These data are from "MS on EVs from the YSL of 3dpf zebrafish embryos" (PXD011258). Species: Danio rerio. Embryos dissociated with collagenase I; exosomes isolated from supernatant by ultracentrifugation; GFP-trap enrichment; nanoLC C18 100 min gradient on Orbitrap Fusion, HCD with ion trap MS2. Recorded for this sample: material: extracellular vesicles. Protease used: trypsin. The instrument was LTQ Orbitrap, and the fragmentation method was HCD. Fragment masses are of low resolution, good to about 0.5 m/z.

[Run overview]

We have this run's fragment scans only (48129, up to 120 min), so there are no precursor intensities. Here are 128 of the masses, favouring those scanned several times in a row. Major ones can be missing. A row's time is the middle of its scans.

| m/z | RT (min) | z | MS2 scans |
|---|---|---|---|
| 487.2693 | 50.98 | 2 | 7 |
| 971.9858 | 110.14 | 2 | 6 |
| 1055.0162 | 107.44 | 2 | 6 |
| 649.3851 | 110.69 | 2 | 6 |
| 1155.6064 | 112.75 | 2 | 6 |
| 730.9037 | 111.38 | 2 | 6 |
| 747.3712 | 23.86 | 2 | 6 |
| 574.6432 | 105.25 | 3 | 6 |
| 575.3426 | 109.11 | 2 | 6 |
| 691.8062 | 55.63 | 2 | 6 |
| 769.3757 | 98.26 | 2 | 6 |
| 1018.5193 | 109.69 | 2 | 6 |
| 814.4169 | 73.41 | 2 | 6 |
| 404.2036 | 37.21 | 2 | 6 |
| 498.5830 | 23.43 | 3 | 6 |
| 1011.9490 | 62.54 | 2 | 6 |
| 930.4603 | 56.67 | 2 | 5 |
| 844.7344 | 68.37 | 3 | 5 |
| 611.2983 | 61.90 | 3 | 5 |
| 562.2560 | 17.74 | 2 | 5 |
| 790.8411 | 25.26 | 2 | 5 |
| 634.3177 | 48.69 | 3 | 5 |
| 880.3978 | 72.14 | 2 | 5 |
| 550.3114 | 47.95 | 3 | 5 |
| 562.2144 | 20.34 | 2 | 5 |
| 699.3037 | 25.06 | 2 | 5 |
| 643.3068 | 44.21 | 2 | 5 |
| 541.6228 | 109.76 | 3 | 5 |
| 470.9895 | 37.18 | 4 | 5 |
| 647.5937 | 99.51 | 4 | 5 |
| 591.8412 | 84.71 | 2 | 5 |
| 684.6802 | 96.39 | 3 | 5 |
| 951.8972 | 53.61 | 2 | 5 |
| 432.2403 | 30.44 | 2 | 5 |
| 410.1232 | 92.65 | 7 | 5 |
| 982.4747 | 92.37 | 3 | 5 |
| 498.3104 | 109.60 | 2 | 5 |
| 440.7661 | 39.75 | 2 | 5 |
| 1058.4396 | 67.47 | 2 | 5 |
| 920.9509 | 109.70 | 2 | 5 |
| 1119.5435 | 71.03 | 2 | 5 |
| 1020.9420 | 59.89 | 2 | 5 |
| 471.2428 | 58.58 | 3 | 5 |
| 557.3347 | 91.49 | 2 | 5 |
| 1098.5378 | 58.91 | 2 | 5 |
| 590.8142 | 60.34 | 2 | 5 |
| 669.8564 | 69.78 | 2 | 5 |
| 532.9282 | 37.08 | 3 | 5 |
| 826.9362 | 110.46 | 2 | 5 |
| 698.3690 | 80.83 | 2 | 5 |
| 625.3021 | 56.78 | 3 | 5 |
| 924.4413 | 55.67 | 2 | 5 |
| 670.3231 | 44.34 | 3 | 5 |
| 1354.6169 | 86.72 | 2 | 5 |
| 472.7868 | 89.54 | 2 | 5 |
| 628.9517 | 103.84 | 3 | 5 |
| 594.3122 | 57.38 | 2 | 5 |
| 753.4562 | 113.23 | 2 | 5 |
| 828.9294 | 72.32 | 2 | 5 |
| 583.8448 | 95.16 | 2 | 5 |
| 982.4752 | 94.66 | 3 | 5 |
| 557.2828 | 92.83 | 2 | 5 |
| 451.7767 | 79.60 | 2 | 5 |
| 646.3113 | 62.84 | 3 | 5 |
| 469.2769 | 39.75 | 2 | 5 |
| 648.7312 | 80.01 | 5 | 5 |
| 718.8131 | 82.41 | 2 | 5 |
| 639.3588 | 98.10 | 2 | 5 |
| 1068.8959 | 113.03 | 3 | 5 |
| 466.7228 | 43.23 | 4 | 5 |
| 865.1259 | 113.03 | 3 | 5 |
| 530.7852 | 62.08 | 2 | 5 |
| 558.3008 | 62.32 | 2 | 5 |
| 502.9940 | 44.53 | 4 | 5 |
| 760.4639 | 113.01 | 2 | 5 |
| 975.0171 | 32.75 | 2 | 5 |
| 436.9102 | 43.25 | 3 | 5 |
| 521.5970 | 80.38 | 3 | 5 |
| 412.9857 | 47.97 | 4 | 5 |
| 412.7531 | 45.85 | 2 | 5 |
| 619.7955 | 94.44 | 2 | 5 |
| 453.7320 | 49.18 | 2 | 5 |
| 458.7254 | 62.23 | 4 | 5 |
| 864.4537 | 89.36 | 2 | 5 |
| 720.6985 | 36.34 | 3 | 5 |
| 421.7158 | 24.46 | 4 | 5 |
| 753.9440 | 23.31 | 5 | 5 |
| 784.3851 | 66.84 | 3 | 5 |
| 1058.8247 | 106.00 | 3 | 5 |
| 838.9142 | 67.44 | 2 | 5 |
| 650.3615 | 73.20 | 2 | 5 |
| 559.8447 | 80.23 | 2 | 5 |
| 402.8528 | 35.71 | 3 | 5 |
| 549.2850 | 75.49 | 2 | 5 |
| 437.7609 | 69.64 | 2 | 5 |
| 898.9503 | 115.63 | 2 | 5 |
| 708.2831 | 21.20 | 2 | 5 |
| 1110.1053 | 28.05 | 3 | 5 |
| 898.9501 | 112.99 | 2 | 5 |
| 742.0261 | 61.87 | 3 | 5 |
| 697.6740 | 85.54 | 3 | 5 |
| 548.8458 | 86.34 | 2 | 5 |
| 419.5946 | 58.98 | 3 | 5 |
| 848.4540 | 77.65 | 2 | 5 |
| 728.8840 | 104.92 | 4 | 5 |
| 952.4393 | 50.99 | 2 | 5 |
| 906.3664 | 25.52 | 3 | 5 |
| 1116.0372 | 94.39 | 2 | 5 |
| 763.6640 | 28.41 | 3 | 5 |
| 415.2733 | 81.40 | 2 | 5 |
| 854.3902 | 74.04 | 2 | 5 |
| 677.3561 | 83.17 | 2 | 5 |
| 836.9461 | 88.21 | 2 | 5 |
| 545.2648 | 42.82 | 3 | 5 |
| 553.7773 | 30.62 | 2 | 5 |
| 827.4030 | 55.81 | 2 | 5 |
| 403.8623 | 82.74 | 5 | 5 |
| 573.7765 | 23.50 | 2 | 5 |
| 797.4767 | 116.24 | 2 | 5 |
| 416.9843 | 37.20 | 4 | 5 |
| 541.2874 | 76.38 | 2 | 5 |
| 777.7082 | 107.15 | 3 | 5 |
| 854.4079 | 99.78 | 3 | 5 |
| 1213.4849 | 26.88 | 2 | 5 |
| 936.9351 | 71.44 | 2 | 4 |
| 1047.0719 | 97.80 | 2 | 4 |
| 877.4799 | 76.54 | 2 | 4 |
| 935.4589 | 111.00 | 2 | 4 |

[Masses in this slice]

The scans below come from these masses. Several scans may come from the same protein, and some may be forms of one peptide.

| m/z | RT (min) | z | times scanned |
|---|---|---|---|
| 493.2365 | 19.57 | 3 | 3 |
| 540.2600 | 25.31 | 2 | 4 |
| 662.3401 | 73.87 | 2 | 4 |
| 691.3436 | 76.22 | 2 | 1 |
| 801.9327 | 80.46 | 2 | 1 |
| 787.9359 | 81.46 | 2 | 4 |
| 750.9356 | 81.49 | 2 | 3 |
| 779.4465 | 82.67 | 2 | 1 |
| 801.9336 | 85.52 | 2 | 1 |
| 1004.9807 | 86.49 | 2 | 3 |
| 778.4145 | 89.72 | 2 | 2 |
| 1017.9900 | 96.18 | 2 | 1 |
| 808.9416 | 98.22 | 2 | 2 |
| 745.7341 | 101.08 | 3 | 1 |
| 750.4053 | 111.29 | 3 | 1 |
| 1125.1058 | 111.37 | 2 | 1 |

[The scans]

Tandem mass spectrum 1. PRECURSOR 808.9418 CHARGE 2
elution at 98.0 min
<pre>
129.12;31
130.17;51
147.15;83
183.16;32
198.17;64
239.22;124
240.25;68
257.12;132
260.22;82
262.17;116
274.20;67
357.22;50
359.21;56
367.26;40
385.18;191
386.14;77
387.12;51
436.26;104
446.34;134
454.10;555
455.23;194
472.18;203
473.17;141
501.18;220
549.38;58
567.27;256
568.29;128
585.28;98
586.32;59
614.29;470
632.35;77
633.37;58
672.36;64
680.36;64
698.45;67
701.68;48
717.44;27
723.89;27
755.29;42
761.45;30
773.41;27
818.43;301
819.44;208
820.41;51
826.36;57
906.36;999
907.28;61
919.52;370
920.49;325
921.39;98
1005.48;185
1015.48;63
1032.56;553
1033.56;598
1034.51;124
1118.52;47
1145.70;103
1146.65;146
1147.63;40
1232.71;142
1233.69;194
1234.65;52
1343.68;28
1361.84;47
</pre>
Peaks accounted for: 147.15 = y1 | 260.22 = y2 | 359.21 = y3 | 446.34 = y4 | 632.35 = y6 | 761.45 = y7 | 818.43 = y8 | 919.52 = y9 | 1032.56 = y10 | 1145.70 = y11 | 1232.71 = y12 | 257.12 = b2 | 385.18 = b3 | 472.18 = b4 | 585.28 = b5 | 698.45 = b6 | 129.12 = y1-H2O | 130.17 = y1-NH3 | 1015.48 = y10-NH3 | 1343.68 = y13-NH3 | 239.22 = b2-H2O | 367.26 = b3-H2O | 454.10 = b4-H2O | 567.27 = b5-H2O | 680.36 = b6-H2O | 357.22 = a3
Match: [+42.0106]-VDQSILTGESVSVLK
Confidence in the match: tentative
Not ruled out: [+42.0106]-VDQSILTGESVSVIK - tentative
The sequence fits with Ile and with Leu.
From: Calcium-transporting ATPase (atp2a1, Q642Z0), if the peptide is right

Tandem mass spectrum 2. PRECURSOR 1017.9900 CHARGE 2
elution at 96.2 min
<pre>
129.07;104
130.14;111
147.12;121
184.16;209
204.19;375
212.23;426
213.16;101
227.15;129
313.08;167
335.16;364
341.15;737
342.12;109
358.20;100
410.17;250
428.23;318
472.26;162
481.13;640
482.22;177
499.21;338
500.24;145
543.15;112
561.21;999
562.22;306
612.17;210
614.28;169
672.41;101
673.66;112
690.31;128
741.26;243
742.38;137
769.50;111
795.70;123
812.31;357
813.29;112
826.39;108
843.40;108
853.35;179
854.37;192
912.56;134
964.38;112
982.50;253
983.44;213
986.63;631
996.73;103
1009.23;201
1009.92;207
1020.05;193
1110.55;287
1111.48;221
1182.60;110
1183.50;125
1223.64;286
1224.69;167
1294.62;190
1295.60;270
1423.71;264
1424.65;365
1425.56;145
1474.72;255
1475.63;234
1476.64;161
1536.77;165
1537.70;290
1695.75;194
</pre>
Peaks accounted for: 147.12 = y1 | 204.19 = y2 | 335.16 = y3 | 561.21 = y5 | 690.31 = y6 | 853.35 = y7 | 982.50 = y8 | 1110.55 = y9 | 1223.64 = y10 | 1294.62 = y11 | 1423.71 = y12 | 1536.77 = y13 | 912.56 = y16++ | 212.23 = b2 | 341.15 = b3 | 428.23 = b4 | 499.21 = b5 | 741.26 = b7 | 812.31 = b8 | 1182.60 = b11 | 1474.72 = b13 | 129.07 = y1-H2O | 130.14 = y1-NH3 | 672.41 = y6-H2O | 964.38 = y8-H2O | 410.17 = b4-H2O | 481.13 = b5-H2O | 184.16 = a2 | 313.08 = a3 | 612.17 = b6 or y10++ | 1009.23 = prec-H2O++ | 500.24 = b5 isotope | 562.22 = y5 isotope | 742.38 = b7 isotope | 813.29 = b8 isotope | 1111.48 = y9 isotope | 1224.69 = y10 isotope | 1475.63 = b13 isotope
Match: [+26.0157]-NAESAIEALKEYEPEMGK
Confidence in the match: good
From: Calcium-transporting ATPase (atp2a1, Q642Z0)

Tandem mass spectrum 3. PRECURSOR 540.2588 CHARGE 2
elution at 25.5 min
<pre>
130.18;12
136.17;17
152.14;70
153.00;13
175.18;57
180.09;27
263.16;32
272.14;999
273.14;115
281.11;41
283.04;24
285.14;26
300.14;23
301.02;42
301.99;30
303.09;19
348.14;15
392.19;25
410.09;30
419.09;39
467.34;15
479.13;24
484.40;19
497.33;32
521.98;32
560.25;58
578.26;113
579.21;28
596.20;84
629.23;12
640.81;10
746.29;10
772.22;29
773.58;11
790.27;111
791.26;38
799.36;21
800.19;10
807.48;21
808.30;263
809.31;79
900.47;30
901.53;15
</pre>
Peaks accounted for: 175.18 = y1 | 272.14 = y2 | 799.36 = y7 | 900.47 = y8 | 180.09 = b1 | 281.11 = b2 | 410.09 = b3 | 497.33 = b4 | 596.20 = b5 | 808.30 = b7 | 263.16 = b2-H2O | 392.19 = b3-H2O | 479.13 = b4-H2O | 578.26 = b5-H2O | 790.27 = b7-H2O | 152.14 = a1 | 579.21 = b5-H2O isotope | 791.26 = b7-H2O isotope | 800.19 = y7 isotope | 809.31 = b7 isotope | 901.53 = y8 isotope
Match: [+42.0106]-HTESVPDPR
Confidence in the match: good
From: Calcium-transporting ATPase (atp2a1, Q642Z0)

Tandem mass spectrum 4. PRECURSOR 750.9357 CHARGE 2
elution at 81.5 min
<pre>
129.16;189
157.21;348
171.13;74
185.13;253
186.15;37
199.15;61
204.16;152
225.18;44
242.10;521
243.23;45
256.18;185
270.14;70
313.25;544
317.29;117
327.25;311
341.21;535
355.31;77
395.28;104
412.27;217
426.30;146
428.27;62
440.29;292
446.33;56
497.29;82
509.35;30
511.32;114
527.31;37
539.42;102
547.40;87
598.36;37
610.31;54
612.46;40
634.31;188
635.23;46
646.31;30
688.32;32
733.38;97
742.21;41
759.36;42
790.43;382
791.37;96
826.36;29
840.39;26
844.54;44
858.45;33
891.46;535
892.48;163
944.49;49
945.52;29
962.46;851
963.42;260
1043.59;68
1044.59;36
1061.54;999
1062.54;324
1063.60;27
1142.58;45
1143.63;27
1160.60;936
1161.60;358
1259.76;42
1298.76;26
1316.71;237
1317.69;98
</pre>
Peaks accounted for: 204.16 = y2 | 317.29 = y3 | 547.40 = y5 | 634.31 = y6 | 733.38 = y7 | 790.43 = y8 | 891.46 = y9 | 962.46 = y10 | 1061.54 = y11 | 1160.60 = y12 | 1259.76 = y13 | 1316.71 = y14 | 185.13 = b2 | 242.10 = b3 | 341.21 = b4 | 440.29 = b5 | 539.42 = b6 | 610.31 = b7 | 129.16 = y1-H2O | 428.27 = y4-H2O | 944.49 = y10-H2O | 1043.59 = y11-H2O | 1142.58 = y12-H2O | 1298.76 = y14-H2O | 157.21 = a2 | 313.25 = a4 | 412.27 = a5 | 511.32 = a6 | 635.23 = y6 isotope | 791.37 = y8 isotope | 892.48 = y9 isotope | 963.42 = y10 isotope | 1062.54 = y11 isotope | 1161.60 = y12 isotope | 1317.69 = y14 isotope
Match: AIGVVVATGVSTEIGK
Confidence in the match: firm
From: Calcium-transporting ATPase (atp2a1, Q642Z0)

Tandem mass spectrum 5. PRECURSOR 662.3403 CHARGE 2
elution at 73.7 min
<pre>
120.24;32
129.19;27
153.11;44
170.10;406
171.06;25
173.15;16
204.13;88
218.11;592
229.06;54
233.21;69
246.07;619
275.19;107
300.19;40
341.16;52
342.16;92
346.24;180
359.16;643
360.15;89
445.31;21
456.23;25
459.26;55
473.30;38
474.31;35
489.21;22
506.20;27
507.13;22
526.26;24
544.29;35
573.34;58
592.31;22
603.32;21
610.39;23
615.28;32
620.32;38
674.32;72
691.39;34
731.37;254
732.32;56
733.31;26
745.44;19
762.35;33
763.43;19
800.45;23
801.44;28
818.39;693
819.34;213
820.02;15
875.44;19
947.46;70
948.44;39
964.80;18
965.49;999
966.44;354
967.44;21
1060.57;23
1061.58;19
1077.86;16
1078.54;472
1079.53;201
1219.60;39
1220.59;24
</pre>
Peaks accounted for: 204.13 = y2 | 275.19 = y3 | 346.24 = y4 | 459.26 = y5 | 573.34 = y6 | 674.32 = y7 | 731.37 = y8 | 818.39 = y9 | 965.49 = y10 | 1078.54 = y11 | 246.07 = b2 | 359.16 = b3 | 506.20 = b4 | 800.45 = y9-H2O | 801.44 = y9-NH3 | 947.46 = y10-H2O | 1060.57 = y11-H2O | 229.06 = b2-NH3 | 341.16 = b3-H2O | 342.16 = b3-NH3 | 489.21 = b4-NH3 | 218.11 = a2 | 360.15 = b3 isotope | 732.32 = y8 isotope | 819.34 = y9 isotope | 966.44 = y10 isotope | 1079.53 = y11 isotope
Match: NMLFSGTNIAAGK
Confidence in the match: firm
From: Calcium-transporting ATPase (atp2a1, Q642Z0)

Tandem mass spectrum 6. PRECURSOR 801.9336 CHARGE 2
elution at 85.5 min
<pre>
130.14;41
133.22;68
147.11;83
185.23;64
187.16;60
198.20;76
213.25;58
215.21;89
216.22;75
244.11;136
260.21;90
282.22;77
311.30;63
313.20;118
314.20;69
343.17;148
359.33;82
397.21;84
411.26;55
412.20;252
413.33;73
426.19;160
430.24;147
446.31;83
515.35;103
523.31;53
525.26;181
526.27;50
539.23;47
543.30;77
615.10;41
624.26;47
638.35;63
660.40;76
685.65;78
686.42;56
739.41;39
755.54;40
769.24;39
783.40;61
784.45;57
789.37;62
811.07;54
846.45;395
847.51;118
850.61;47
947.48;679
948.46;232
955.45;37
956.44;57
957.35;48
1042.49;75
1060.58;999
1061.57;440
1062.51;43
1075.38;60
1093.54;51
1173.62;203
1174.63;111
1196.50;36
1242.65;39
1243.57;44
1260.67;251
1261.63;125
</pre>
Peaks accounted for: 147.11 = y1 | 260.21 = y2 | 359.33 = y3 | 446.31 = y4 | 660.40 = y6 | 789.37 = y7 | 846.45 = y8 | 947.48 = y9 | 1060.58 = y10 | 1173.62 = y11 | 1260.67 = y12 | 215.21 = b2 | 343.17 = b3 | 430.24 = b4 | 543.30 = b5 | 130.14 = y1-NH3 | 1042.49 = y10-H2O | 1242.65 = y12-H2O | 412.20 = b4-H2O | 525.26 = b5-H2O | 638.35 = b6-H2O | 739.41 = b7-H2O | 187.16 = a2 | 515.35 = a5 | 413.33 = b4-H2O isotope | 847.51 = y8 isotope | 948.46 = y9 isotope | 1061.57 = y10 isotope | 1174.63 = y11 isotope | 1261.63 = y12 isotope
Match: VDQSILTGES[+27.9949]VSVLK
Confidence in the match: tentative
Not ruled out: VDQSILTGES[+27.9949]VSVIK - tentative
The sequence fits with Ile and with Leu.
From: Calcium-transporting ATPase (atp2a1, Q642Z0)

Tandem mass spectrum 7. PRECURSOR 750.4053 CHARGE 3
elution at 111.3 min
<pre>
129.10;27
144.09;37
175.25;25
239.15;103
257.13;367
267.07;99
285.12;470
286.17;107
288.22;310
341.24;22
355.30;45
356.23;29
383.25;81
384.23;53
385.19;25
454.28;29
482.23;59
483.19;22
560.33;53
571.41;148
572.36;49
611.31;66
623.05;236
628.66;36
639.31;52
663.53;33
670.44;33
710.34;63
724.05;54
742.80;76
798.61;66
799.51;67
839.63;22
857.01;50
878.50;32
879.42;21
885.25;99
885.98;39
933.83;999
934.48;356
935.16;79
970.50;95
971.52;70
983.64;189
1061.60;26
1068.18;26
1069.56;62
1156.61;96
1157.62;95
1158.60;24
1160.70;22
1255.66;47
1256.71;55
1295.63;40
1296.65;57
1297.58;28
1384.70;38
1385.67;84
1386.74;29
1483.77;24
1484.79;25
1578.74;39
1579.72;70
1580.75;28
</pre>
Peaks accounted for: 288.22 = y2 | 670.44 = y6 | 970.50 = y9 | 1069.56 = y10 | 1156.61 = y11 | 1255.66 = y12 | 1384.70 = y13 | 1483.77 = y14 | 885.25 = y17++ | 933.83 = y18++ | 623.05 = y18+++ | 285.12 = b2 | 1579.72 = b15 | 267.07 = b2-H2O | 144.09 = a1 | 257.13 = a2 | 571.41 = y5 or y16+++ | 971.52 = y9 isotope | 1484.79 = y14 isotope | 1580.75 = b15 isotope
Match: [+42.0106]-EIVPGDIVEVSVGDKVPADIR
Confidence in the match: fair
From: Calcium-transporting ATPase (atp2a1, Q642Z0), if the peptide is right

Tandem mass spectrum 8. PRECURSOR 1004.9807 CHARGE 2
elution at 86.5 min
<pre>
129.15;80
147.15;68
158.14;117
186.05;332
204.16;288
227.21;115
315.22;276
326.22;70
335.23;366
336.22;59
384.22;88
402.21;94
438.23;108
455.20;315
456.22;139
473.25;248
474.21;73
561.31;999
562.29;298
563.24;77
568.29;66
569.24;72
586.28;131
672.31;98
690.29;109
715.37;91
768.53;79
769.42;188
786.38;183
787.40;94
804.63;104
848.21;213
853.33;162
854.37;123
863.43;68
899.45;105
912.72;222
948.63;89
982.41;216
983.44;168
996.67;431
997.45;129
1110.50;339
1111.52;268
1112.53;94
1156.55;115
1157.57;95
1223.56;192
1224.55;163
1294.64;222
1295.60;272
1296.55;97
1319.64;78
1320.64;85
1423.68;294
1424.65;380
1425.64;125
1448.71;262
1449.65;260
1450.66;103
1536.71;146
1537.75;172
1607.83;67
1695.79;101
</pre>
Compared with scan 2, the neutral mass is about 26.02 Da lighter. Shared peaks include scan 2's y7, y8, y9, y10, y11, y12, y13 and y16++. Moved by the same mass: that scan's b2 to 186.05, b3 to 315.22, b4 to 402.21, b5 to 473.25, b7 to 715.37.
Peaks accounted for: 147.15 = y1 | 204.16 = y2 | 335.23 = y3 | 561.31 = y5 | 690.29 = y6 | 853.33 = y7 | 982.41 = y8 | 1110.50 = y9 | 1223.56 = y10 | 1294.64 = y11 | 1423.68 = y12 | 1536.71 = y13 | 1607.83 = y14 | 804.63 = y14++ | 848.21 = y15++ | 912.72 = y16++ | 186.05 = b2 | 315.22 = b3 | 402.21 = b4 | 473.25 = b5 | 586.28 = b6 | 715.37 = b7 | 786.38 = b8 | 899.45 = b9 | 1156.55 = b11 | 1319.64 = b12 | 1448.71 = b13 | 129.15 = y1-H2O | 672.31 = y6-H2O | 384.22 = b4-H2O | 455.20 = b5-H2O | 568.29 = b6-H2O | 569.24 = b6-NH3 | 768.53 = b8-H2O | 158.14 = a2 | 474.21 = b5 isotope | 562.29 = y5 isotope | 787.40 = b8 isotope | 983.44 = y8 isotope | 1111.52 = y9 isotope | 1157.57 = b11 isotope | 1224.55 = y10 isotope | 1449.65 = b13 isotope | 1537.75 = y13 isotope
Match: NAESAIEALKEYEPEMGK
Confidence in the match: firm
From: Calcium-transporting ATPase (atp2a1, Q642Z0)

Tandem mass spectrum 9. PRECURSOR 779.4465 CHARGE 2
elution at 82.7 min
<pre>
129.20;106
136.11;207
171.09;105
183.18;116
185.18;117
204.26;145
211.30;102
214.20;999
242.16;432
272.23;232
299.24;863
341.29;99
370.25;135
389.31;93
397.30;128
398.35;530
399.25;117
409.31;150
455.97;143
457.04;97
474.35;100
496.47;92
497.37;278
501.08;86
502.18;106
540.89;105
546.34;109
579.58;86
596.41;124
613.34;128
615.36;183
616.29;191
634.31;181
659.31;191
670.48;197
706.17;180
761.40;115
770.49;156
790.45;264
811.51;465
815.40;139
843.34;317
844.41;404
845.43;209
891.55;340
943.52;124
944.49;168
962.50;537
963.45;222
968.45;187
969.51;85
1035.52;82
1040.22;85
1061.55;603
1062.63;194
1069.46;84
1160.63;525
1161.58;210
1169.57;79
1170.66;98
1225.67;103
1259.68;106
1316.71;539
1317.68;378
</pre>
Relative to scan 4, this peptide measures about 57.02 Da heavier. Recurring here: scan 4's y6, y8, y9, y10, y11, y12, y13 and y14. Shifted by that mass: that scan's b2 to 242.16, b4 to 398.35, b5 to 497.37, b6 to 596.41.
Peaks accounted for: 204.26 = y2 | 634.31 = y6 | 790.45 = y8 | 891.55 = y9 | 962.50 = y10 | 1061.55 = y11 | 1160.63 = y12 | 1259.68 = y13 | 1316.71 = y14 | 242.16 = b2 | 398.35 = b4 | 497.37 = b5 | 596.41 = b6 | 616.29 = y6-H2O | 944.49 = y10-H2O | 214.20 = a2 | 370.25 = a4 | 129.20 = b1 or y1-H2O | 299.24 = b3 or y3-H2O | 770.49 = prec-H2O++ | 399.25 = b4 isotope | 963.45 = y10 isotope | 1062.63 = y11 isotope | 1161.58 = y12 isotope | 1317.68 = y14 isotope
Match: [+57.0215]-AIGVVVATGVSTEIGK
Confidence in the match: fair
From: Calcium-transporting ATPase (atp2a1, Q642Z0), if the peptide is right

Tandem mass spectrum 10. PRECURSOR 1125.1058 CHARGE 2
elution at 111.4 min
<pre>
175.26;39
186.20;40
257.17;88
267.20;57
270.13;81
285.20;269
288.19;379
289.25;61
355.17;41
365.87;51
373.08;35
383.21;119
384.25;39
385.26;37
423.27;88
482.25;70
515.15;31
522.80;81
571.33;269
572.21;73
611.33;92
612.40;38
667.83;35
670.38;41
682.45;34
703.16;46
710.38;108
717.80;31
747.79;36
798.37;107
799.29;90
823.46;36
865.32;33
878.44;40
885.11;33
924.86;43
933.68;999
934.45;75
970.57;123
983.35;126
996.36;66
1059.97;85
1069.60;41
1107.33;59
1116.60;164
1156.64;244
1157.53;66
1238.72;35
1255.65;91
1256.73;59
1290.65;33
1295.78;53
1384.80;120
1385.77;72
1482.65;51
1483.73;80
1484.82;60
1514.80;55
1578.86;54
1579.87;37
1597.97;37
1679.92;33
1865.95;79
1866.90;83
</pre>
Peaks accounted for: 175.26 = y1 | 288.19 = y2 | 571.33 = y5 | 670.38 = y6 | 798.37 = y7 | 970.57 = y9 | 1069.60 = y10 | 1156.64 = y11 | 1255.65 = y12 | 1384.80 = y13 | 1483.73 = y14 | 885.11 = y17++ | 1865.95 = y18 | 933.68 = y18++ | 983.35 = y19++ | 285.20 = b2 | 384.25 = b3 | 865.32 = b8 | 270.13 = y2-H2O | 1238.72 = y12-NH3 | 1578.86 = y15-H2O | 267.20 = b2-H2O | 257.17 = a2 | 572.21 = y5 isotope | 1157.53 = y11 isotope | 1256.73 = y12 isotope | 1385.77 = y13 isotope | 1484.82 = y14 isotope | 1866.90 = y18 isotope
Match: [+42.0106]-EIVPGDIVEVSVGDKVPADIR
Confidence in the match: fair
From: Calcium-transporting ATPase (atp2a1, Q642Z0), if the peptide is right

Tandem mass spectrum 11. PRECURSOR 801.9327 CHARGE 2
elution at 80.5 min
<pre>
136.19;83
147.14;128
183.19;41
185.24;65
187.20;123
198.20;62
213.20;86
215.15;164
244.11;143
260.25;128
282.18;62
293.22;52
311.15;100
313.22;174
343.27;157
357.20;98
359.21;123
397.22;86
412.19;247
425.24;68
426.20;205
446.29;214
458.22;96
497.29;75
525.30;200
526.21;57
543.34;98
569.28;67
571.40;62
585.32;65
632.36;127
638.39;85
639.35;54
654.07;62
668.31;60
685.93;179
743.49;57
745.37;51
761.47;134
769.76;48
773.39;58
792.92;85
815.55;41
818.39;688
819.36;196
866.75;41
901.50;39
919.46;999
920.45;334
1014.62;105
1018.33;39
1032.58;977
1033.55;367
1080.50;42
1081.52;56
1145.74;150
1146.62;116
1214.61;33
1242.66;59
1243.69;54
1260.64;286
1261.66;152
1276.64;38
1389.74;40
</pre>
Peaks accounted for: 147.14 = y1 | 260.25 = y2 | 359.21 = y3 | 446.29 = y4 | 632.36 = y6 | 761.47 = y7 | 818.39 = y8 | 919.46 = y9 | 1032.58 = y10 | 1145.74 = y11 | 1260.64 = y12 | 215.15 = b2 | 343.27 = b3 | 458.22 = b4 | 571.40 = b5 | 901.50 = y9-H2O | 1014.62 = y10-H2O | 1242.66 = y12-H2O | 685.93 = y13-H2O++ | 187.20 = a2 | 543.34 = a5 | 792.92 = prec-H2O++ | 819.36 = y8 isotope | 920.45 = y9 isotope | 1033.55 = y10 isotope | 1146.62 = y11 isotope | 1261.66 = y12 isotope
Match: VDQS[+27.9949]ILTGESVSVLK
Confidence in the match: tentative
Not ruled out: VDQS[+27.9949]ILTGESVSVIK - tentative
The sequence fits with Ile and with Leu.
From: Calcium-transporting ATPase (atp2a1, Q642Z0)

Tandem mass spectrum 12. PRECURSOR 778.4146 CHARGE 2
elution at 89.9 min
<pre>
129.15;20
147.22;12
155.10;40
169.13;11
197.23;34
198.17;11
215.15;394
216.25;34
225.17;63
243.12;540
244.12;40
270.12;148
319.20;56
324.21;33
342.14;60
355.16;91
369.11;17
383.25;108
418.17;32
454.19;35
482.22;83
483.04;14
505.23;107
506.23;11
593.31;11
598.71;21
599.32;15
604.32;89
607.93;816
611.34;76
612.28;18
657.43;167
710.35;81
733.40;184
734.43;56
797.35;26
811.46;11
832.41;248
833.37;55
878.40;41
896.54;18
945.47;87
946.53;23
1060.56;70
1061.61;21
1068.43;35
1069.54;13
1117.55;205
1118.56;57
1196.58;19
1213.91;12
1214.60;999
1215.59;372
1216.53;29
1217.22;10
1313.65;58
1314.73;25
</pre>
Peaks accounted for: 319.20 = y3 | 418.17 = y4 | 505.23 = y5 | 604.32 = y6 | 733.40 = y7 | 832.41 = y8 | 945.47 = y9 | 1060.56 = y10 | 1117.55 = y11 | 1214.60 = y12 | 607.93 = y12++ | 1313.65 = y13 | 657.43 = y13++ | 243.12 = b2 | 342.14 = b3 | 611.34 = b6 | 1196.58 = y12-H2O | 225.17 = b2-H2O | 324.21 = b3-H2O | 593.31 = b6-H2O | 215.15 = a2 | 506.23 = y5 isotope | 612.28 = b6 isotope | 734.43 = y7 isotope | 833.37 = y8 isotope | 946.53 = y9 isotope | 1061.61 = y10 isotope | 1118.56 = y11 isotope | 1215.59 = y12 isotope | 1314.73 = y13 isotope
Match: EIVPGDIVEVSVGDK
Confidence in the match: firm
From: Calcium-transporting ATPase (atp2a1, Q642Z0)

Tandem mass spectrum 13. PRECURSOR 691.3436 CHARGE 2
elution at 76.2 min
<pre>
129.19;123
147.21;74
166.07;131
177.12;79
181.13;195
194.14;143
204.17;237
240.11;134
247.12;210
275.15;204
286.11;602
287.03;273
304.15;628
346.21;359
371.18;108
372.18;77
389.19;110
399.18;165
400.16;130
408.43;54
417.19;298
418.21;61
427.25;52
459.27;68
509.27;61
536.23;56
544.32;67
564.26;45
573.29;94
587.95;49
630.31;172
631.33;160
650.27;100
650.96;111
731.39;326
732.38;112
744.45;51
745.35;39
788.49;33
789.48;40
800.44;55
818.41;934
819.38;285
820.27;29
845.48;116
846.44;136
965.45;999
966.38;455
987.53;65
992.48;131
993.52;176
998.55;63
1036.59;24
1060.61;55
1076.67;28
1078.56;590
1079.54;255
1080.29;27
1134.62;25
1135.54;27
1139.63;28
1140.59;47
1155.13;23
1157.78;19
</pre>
Against scan 5, the neutral mass is about 58.01 Da heavier. The peaks in common include scan 5's y3, y4, y5, y6, y8, y9, y10 and y11. Shifted by that mass: that scan's b2 to 304.15, b3 to 417.19, b4 to 564.26.
Peaks accounted for: 147.21 = y1 | 204.17 = y2 | 275.15 = y3 | 346.21 = y4 | 459.27 = y5 | 573.29 = y6 | 731.39 = y8 | 818.41 = y9 | 965.45 = y10 | 1078.56 = y11 | 304.15 = b2 | 417.19 = b3 | 564.26 = b4 | 1036.59 = b9 | 800.44 = y9-H2O | 1060.61 = y11-H2O | 286.11 = b2-H2O | 399.18 = b3-H2O | 389.19 = a3 | 536.23 = a4 | 418.21 = b3 isotope | 732.38 = y8 isotope | 819.38 = y9 isotope | 966.38 = y10 isotope | 1079.54 = y11 isotope
Match: [+42.0106]-NM[+15.9949]LFSGTNIAAGK
Confidence in the match: fair
From: Calcium-transporting ATPase (atp2a1, Q642Z0), if the peptide is right

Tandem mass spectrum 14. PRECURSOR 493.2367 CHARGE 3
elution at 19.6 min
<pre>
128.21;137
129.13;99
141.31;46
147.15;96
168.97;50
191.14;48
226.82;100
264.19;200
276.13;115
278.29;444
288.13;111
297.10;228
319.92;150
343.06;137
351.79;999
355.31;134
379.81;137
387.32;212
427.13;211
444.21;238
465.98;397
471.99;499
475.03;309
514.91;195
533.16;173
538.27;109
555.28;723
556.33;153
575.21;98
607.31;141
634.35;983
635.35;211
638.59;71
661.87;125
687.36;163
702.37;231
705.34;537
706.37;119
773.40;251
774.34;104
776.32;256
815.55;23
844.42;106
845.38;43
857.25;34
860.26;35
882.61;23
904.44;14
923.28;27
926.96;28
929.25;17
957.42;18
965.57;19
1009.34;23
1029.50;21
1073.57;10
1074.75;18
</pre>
Peaks accounted for: 147.15 = y1 | 276.13 = y2 | 533.16 = y4 | 634.35 = y5 | 705.34 = y6 | 776.32 = y7 | 923.28 = y8 | 661.87 = y11++ | 427.13 = b3 | 555.28 = b4 | 278.29 = b4++ | 702.37 = b5 | 351.79 = b5++ | 773.40 = b6 | 387.32 = b6++ | 844.42 = b7 | 687.36 = y6-H2O | 379.81 = y7-H2O++ | 575.21 = y10-NH3++ or y10-H2O++ | 556.33 = b4 isotope | 635.35 = y5 isotope | 706.37 = y6 isotope | 774.34 = b6 isotope | 845.38 = b7 isotope
Match: [+42.0106]-IRDQM[+15.9949]AATEQEK
Confidence in the match: good
From: Calcium-transporting ATPase (atp2a1, Q642Z0)

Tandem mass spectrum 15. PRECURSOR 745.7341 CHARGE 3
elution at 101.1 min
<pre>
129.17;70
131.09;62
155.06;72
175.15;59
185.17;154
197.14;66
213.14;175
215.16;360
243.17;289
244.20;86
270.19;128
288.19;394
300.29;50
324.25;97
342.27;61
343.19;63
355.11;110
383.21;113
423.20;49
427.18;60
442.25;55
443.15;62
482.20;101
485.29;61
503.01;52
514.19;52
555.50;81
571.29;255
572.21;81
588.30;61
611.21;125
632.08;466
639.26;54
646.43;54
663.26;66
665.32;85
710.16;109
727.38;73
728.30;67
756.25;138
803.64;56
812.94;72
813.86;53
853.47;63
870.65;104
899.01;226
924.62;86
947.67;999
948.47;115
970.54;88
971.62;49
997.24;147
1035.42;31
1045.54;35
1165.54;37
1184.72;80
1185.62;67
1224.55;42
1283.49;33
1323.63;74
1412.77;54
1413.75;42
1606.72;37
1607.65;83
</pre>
Relative to scan 12, the neutral mass is about 679.37 Da heavier. Shared peaks include scan 12's b2, b3 and b6. Shifted by that mass, divided by the ion's charge: scan 12's y5 to 1184.72 (y11 here), y7 to 1412.77 (y13 here), y12++ to 947.67 (y18++ here), y13++ to 997.24 (y19++ here).
Peaks accounted for: 175.15 = y1 | 288.19 = y2 | 571.29 = y5 | 970.54 = y9 | 1184.72 = y11 | 1412.77 = y13 | 756.25 = y14++ | 812.94 = y15++ | 870.65 = y16++ | 899.01 = y17++ | 947.67 = y18++ | 632.08 = y18+++ | 997.24 = y19++ | 665.32 = y19+++ | 243.17 = b2 | 342.27 = b3 | 611.21 = b6 | 270.19 = y2-H2O | 324.25 = b3-H2O | 215.16 = a2 | 572.21 = y5 isotope | 971.62 = y9 isotope | 1185.62 = y11 isotope | 1413.75 = y13 isotope
Match: EIVPGDIVEVS[+27.9949]VGDKVPADIR
Confidence in the match: good
From: Calcium-transporting ATPase (atp2a1, Q642Z0)

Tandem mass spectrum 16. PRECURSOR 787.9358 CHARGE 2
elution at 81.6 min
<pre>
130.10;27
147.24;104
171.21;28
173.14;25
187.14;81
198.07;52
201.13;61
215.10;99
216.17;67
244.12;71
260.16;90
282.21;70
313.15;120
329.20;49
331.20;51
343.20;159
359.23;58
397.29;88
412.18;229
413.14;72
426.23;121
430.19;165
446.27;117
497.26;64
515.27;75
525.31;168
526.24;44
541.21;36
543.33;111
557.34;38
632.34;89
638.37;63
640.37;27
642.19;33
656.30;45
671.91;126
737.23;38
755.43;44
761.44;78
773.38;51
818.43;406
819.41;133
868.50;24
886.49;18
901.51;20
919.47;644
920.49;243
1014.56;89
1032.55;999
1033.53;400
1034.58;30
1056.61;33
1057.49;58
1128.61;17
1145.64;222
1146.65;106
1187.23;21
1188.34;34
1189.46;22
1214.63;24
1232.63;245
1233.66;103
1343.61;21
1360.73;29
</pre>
Peaks accounted for: 147.24 = y1 | 260.16 = y2 | 359.23 = y3 | 446.27 = y4 | 632.34 = y6 | 761.44 = y7 | 818.43 = y8 | 919.47 = y9 | 1032.55 = y10 | 1145.64 = y11 | 1232.63 = y12 | 1360.73 = y13 | 215.10 = b2 | 343.20 = b3 | 430.19 = b4 | 543.33 = b5 | 656.30 = b6 | 130.10 = y1-NH3 | 901.51 = y9-H2O | 1014.56 = y10-H2O | 1128.61 = y11-NH3 | 1214.63 = y12-H2O | 671.91 = y13-H2O++ | 198.07 = b2-NH3 | 412.18 = b4-H2O | 525.31 = b5-H2O | 638.37 = b6-H2O | 187.14 = a2 | 515.27 = a5 | 819.41 = y8 isotope | 920.49 = y9 isotope | 1033.53 = y10 isotope | 1146.65 = y11 isotope | 1233.66 = y12 isotope
Match: VDQSILTGESVSVLK
Confidence in the match: tentative
Not ruled out: VDQSILTGESVSVIK - tentative
The sequence fits with Ile and with Leu.
From: Calcium-transporting ATPase (atp2a1, Q642Z0)

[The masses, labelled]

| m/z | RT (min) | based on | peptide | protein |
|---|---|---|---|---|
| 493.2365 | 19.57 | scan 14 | [+42.0106]-IRDQM[+15.9949]AATEQEK | atp2a1 |
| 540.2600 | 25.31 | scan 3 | [+42.0106]-HTESVPDPR | atp2a1 |
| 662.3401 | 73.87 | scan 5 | NMLFSGTNIAAGK | atp2a1 |
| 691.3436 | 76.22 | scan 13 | [+42.0106]-NM[+15.9949]LFSGTNIAAGK (uncertain) | atp2a1, if the peptide is right |
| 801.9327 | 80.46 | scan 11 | VDQS[+27.9949]ILTGESVSVLK (I or L uncertain) | atp2a1 |
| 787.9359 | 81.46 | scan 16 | VDQSILTGESVSVLK (I or L uncertain) | atp2a1 |
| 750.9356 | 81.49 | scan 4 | AIGVVVATGVSTEIGK | atp2a1 |
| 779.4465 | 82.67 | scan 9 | [+57.0215]-AIGVVVATGVSTEIGK (uncertain) | atp2a1, if the peptide is right |
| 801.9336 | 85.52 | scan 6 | VDQSILTGES[+27.9949]VSVLK (I or L uncertain) | atp2a1 |
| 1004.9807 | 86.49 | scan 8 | NAESAIEALKEYEPEMGK | atp2a1 |
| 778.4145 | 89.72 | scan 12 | EIVPGDIVEVSVGDK | atp2a1 |
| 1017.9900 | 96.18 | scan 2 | [+26.0157]-NAESAIEALKEYEPEMGK | atp2a1 |
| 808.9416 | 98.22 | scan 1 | [+42.0106]-VDQSILTGESVSVLK (only a guess) | atp2a1, if the peptide is right |
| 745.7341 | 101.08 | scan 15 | EIVPGDIVEVS[+27.9949]VGDKVPADIR | atp2a1 |
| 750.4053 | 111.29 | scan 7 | [+42.0106]-EIVPGDIVEVSVGDKVPADIR (uncertain) | atp2a1, if the peptide is right |
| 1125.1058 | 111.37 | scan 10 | [+42.0106]-EIVPGDIVEVSVGDKVPADIR (uncertain) | atp2a1, if the peptide is right |

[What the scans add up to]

- Scans 2, 3, 4, 5, 6, 8, 11, 12, 14, 15 and 16: 8 peptides of Calcium-transporting ATPase (atp2a1, Q642Z0). These scans cover residues 111-128, 144-164, 175-198 and 206-246 of its 994 residues. Scans 1, 7, 9, 10 and 13 may belong here too.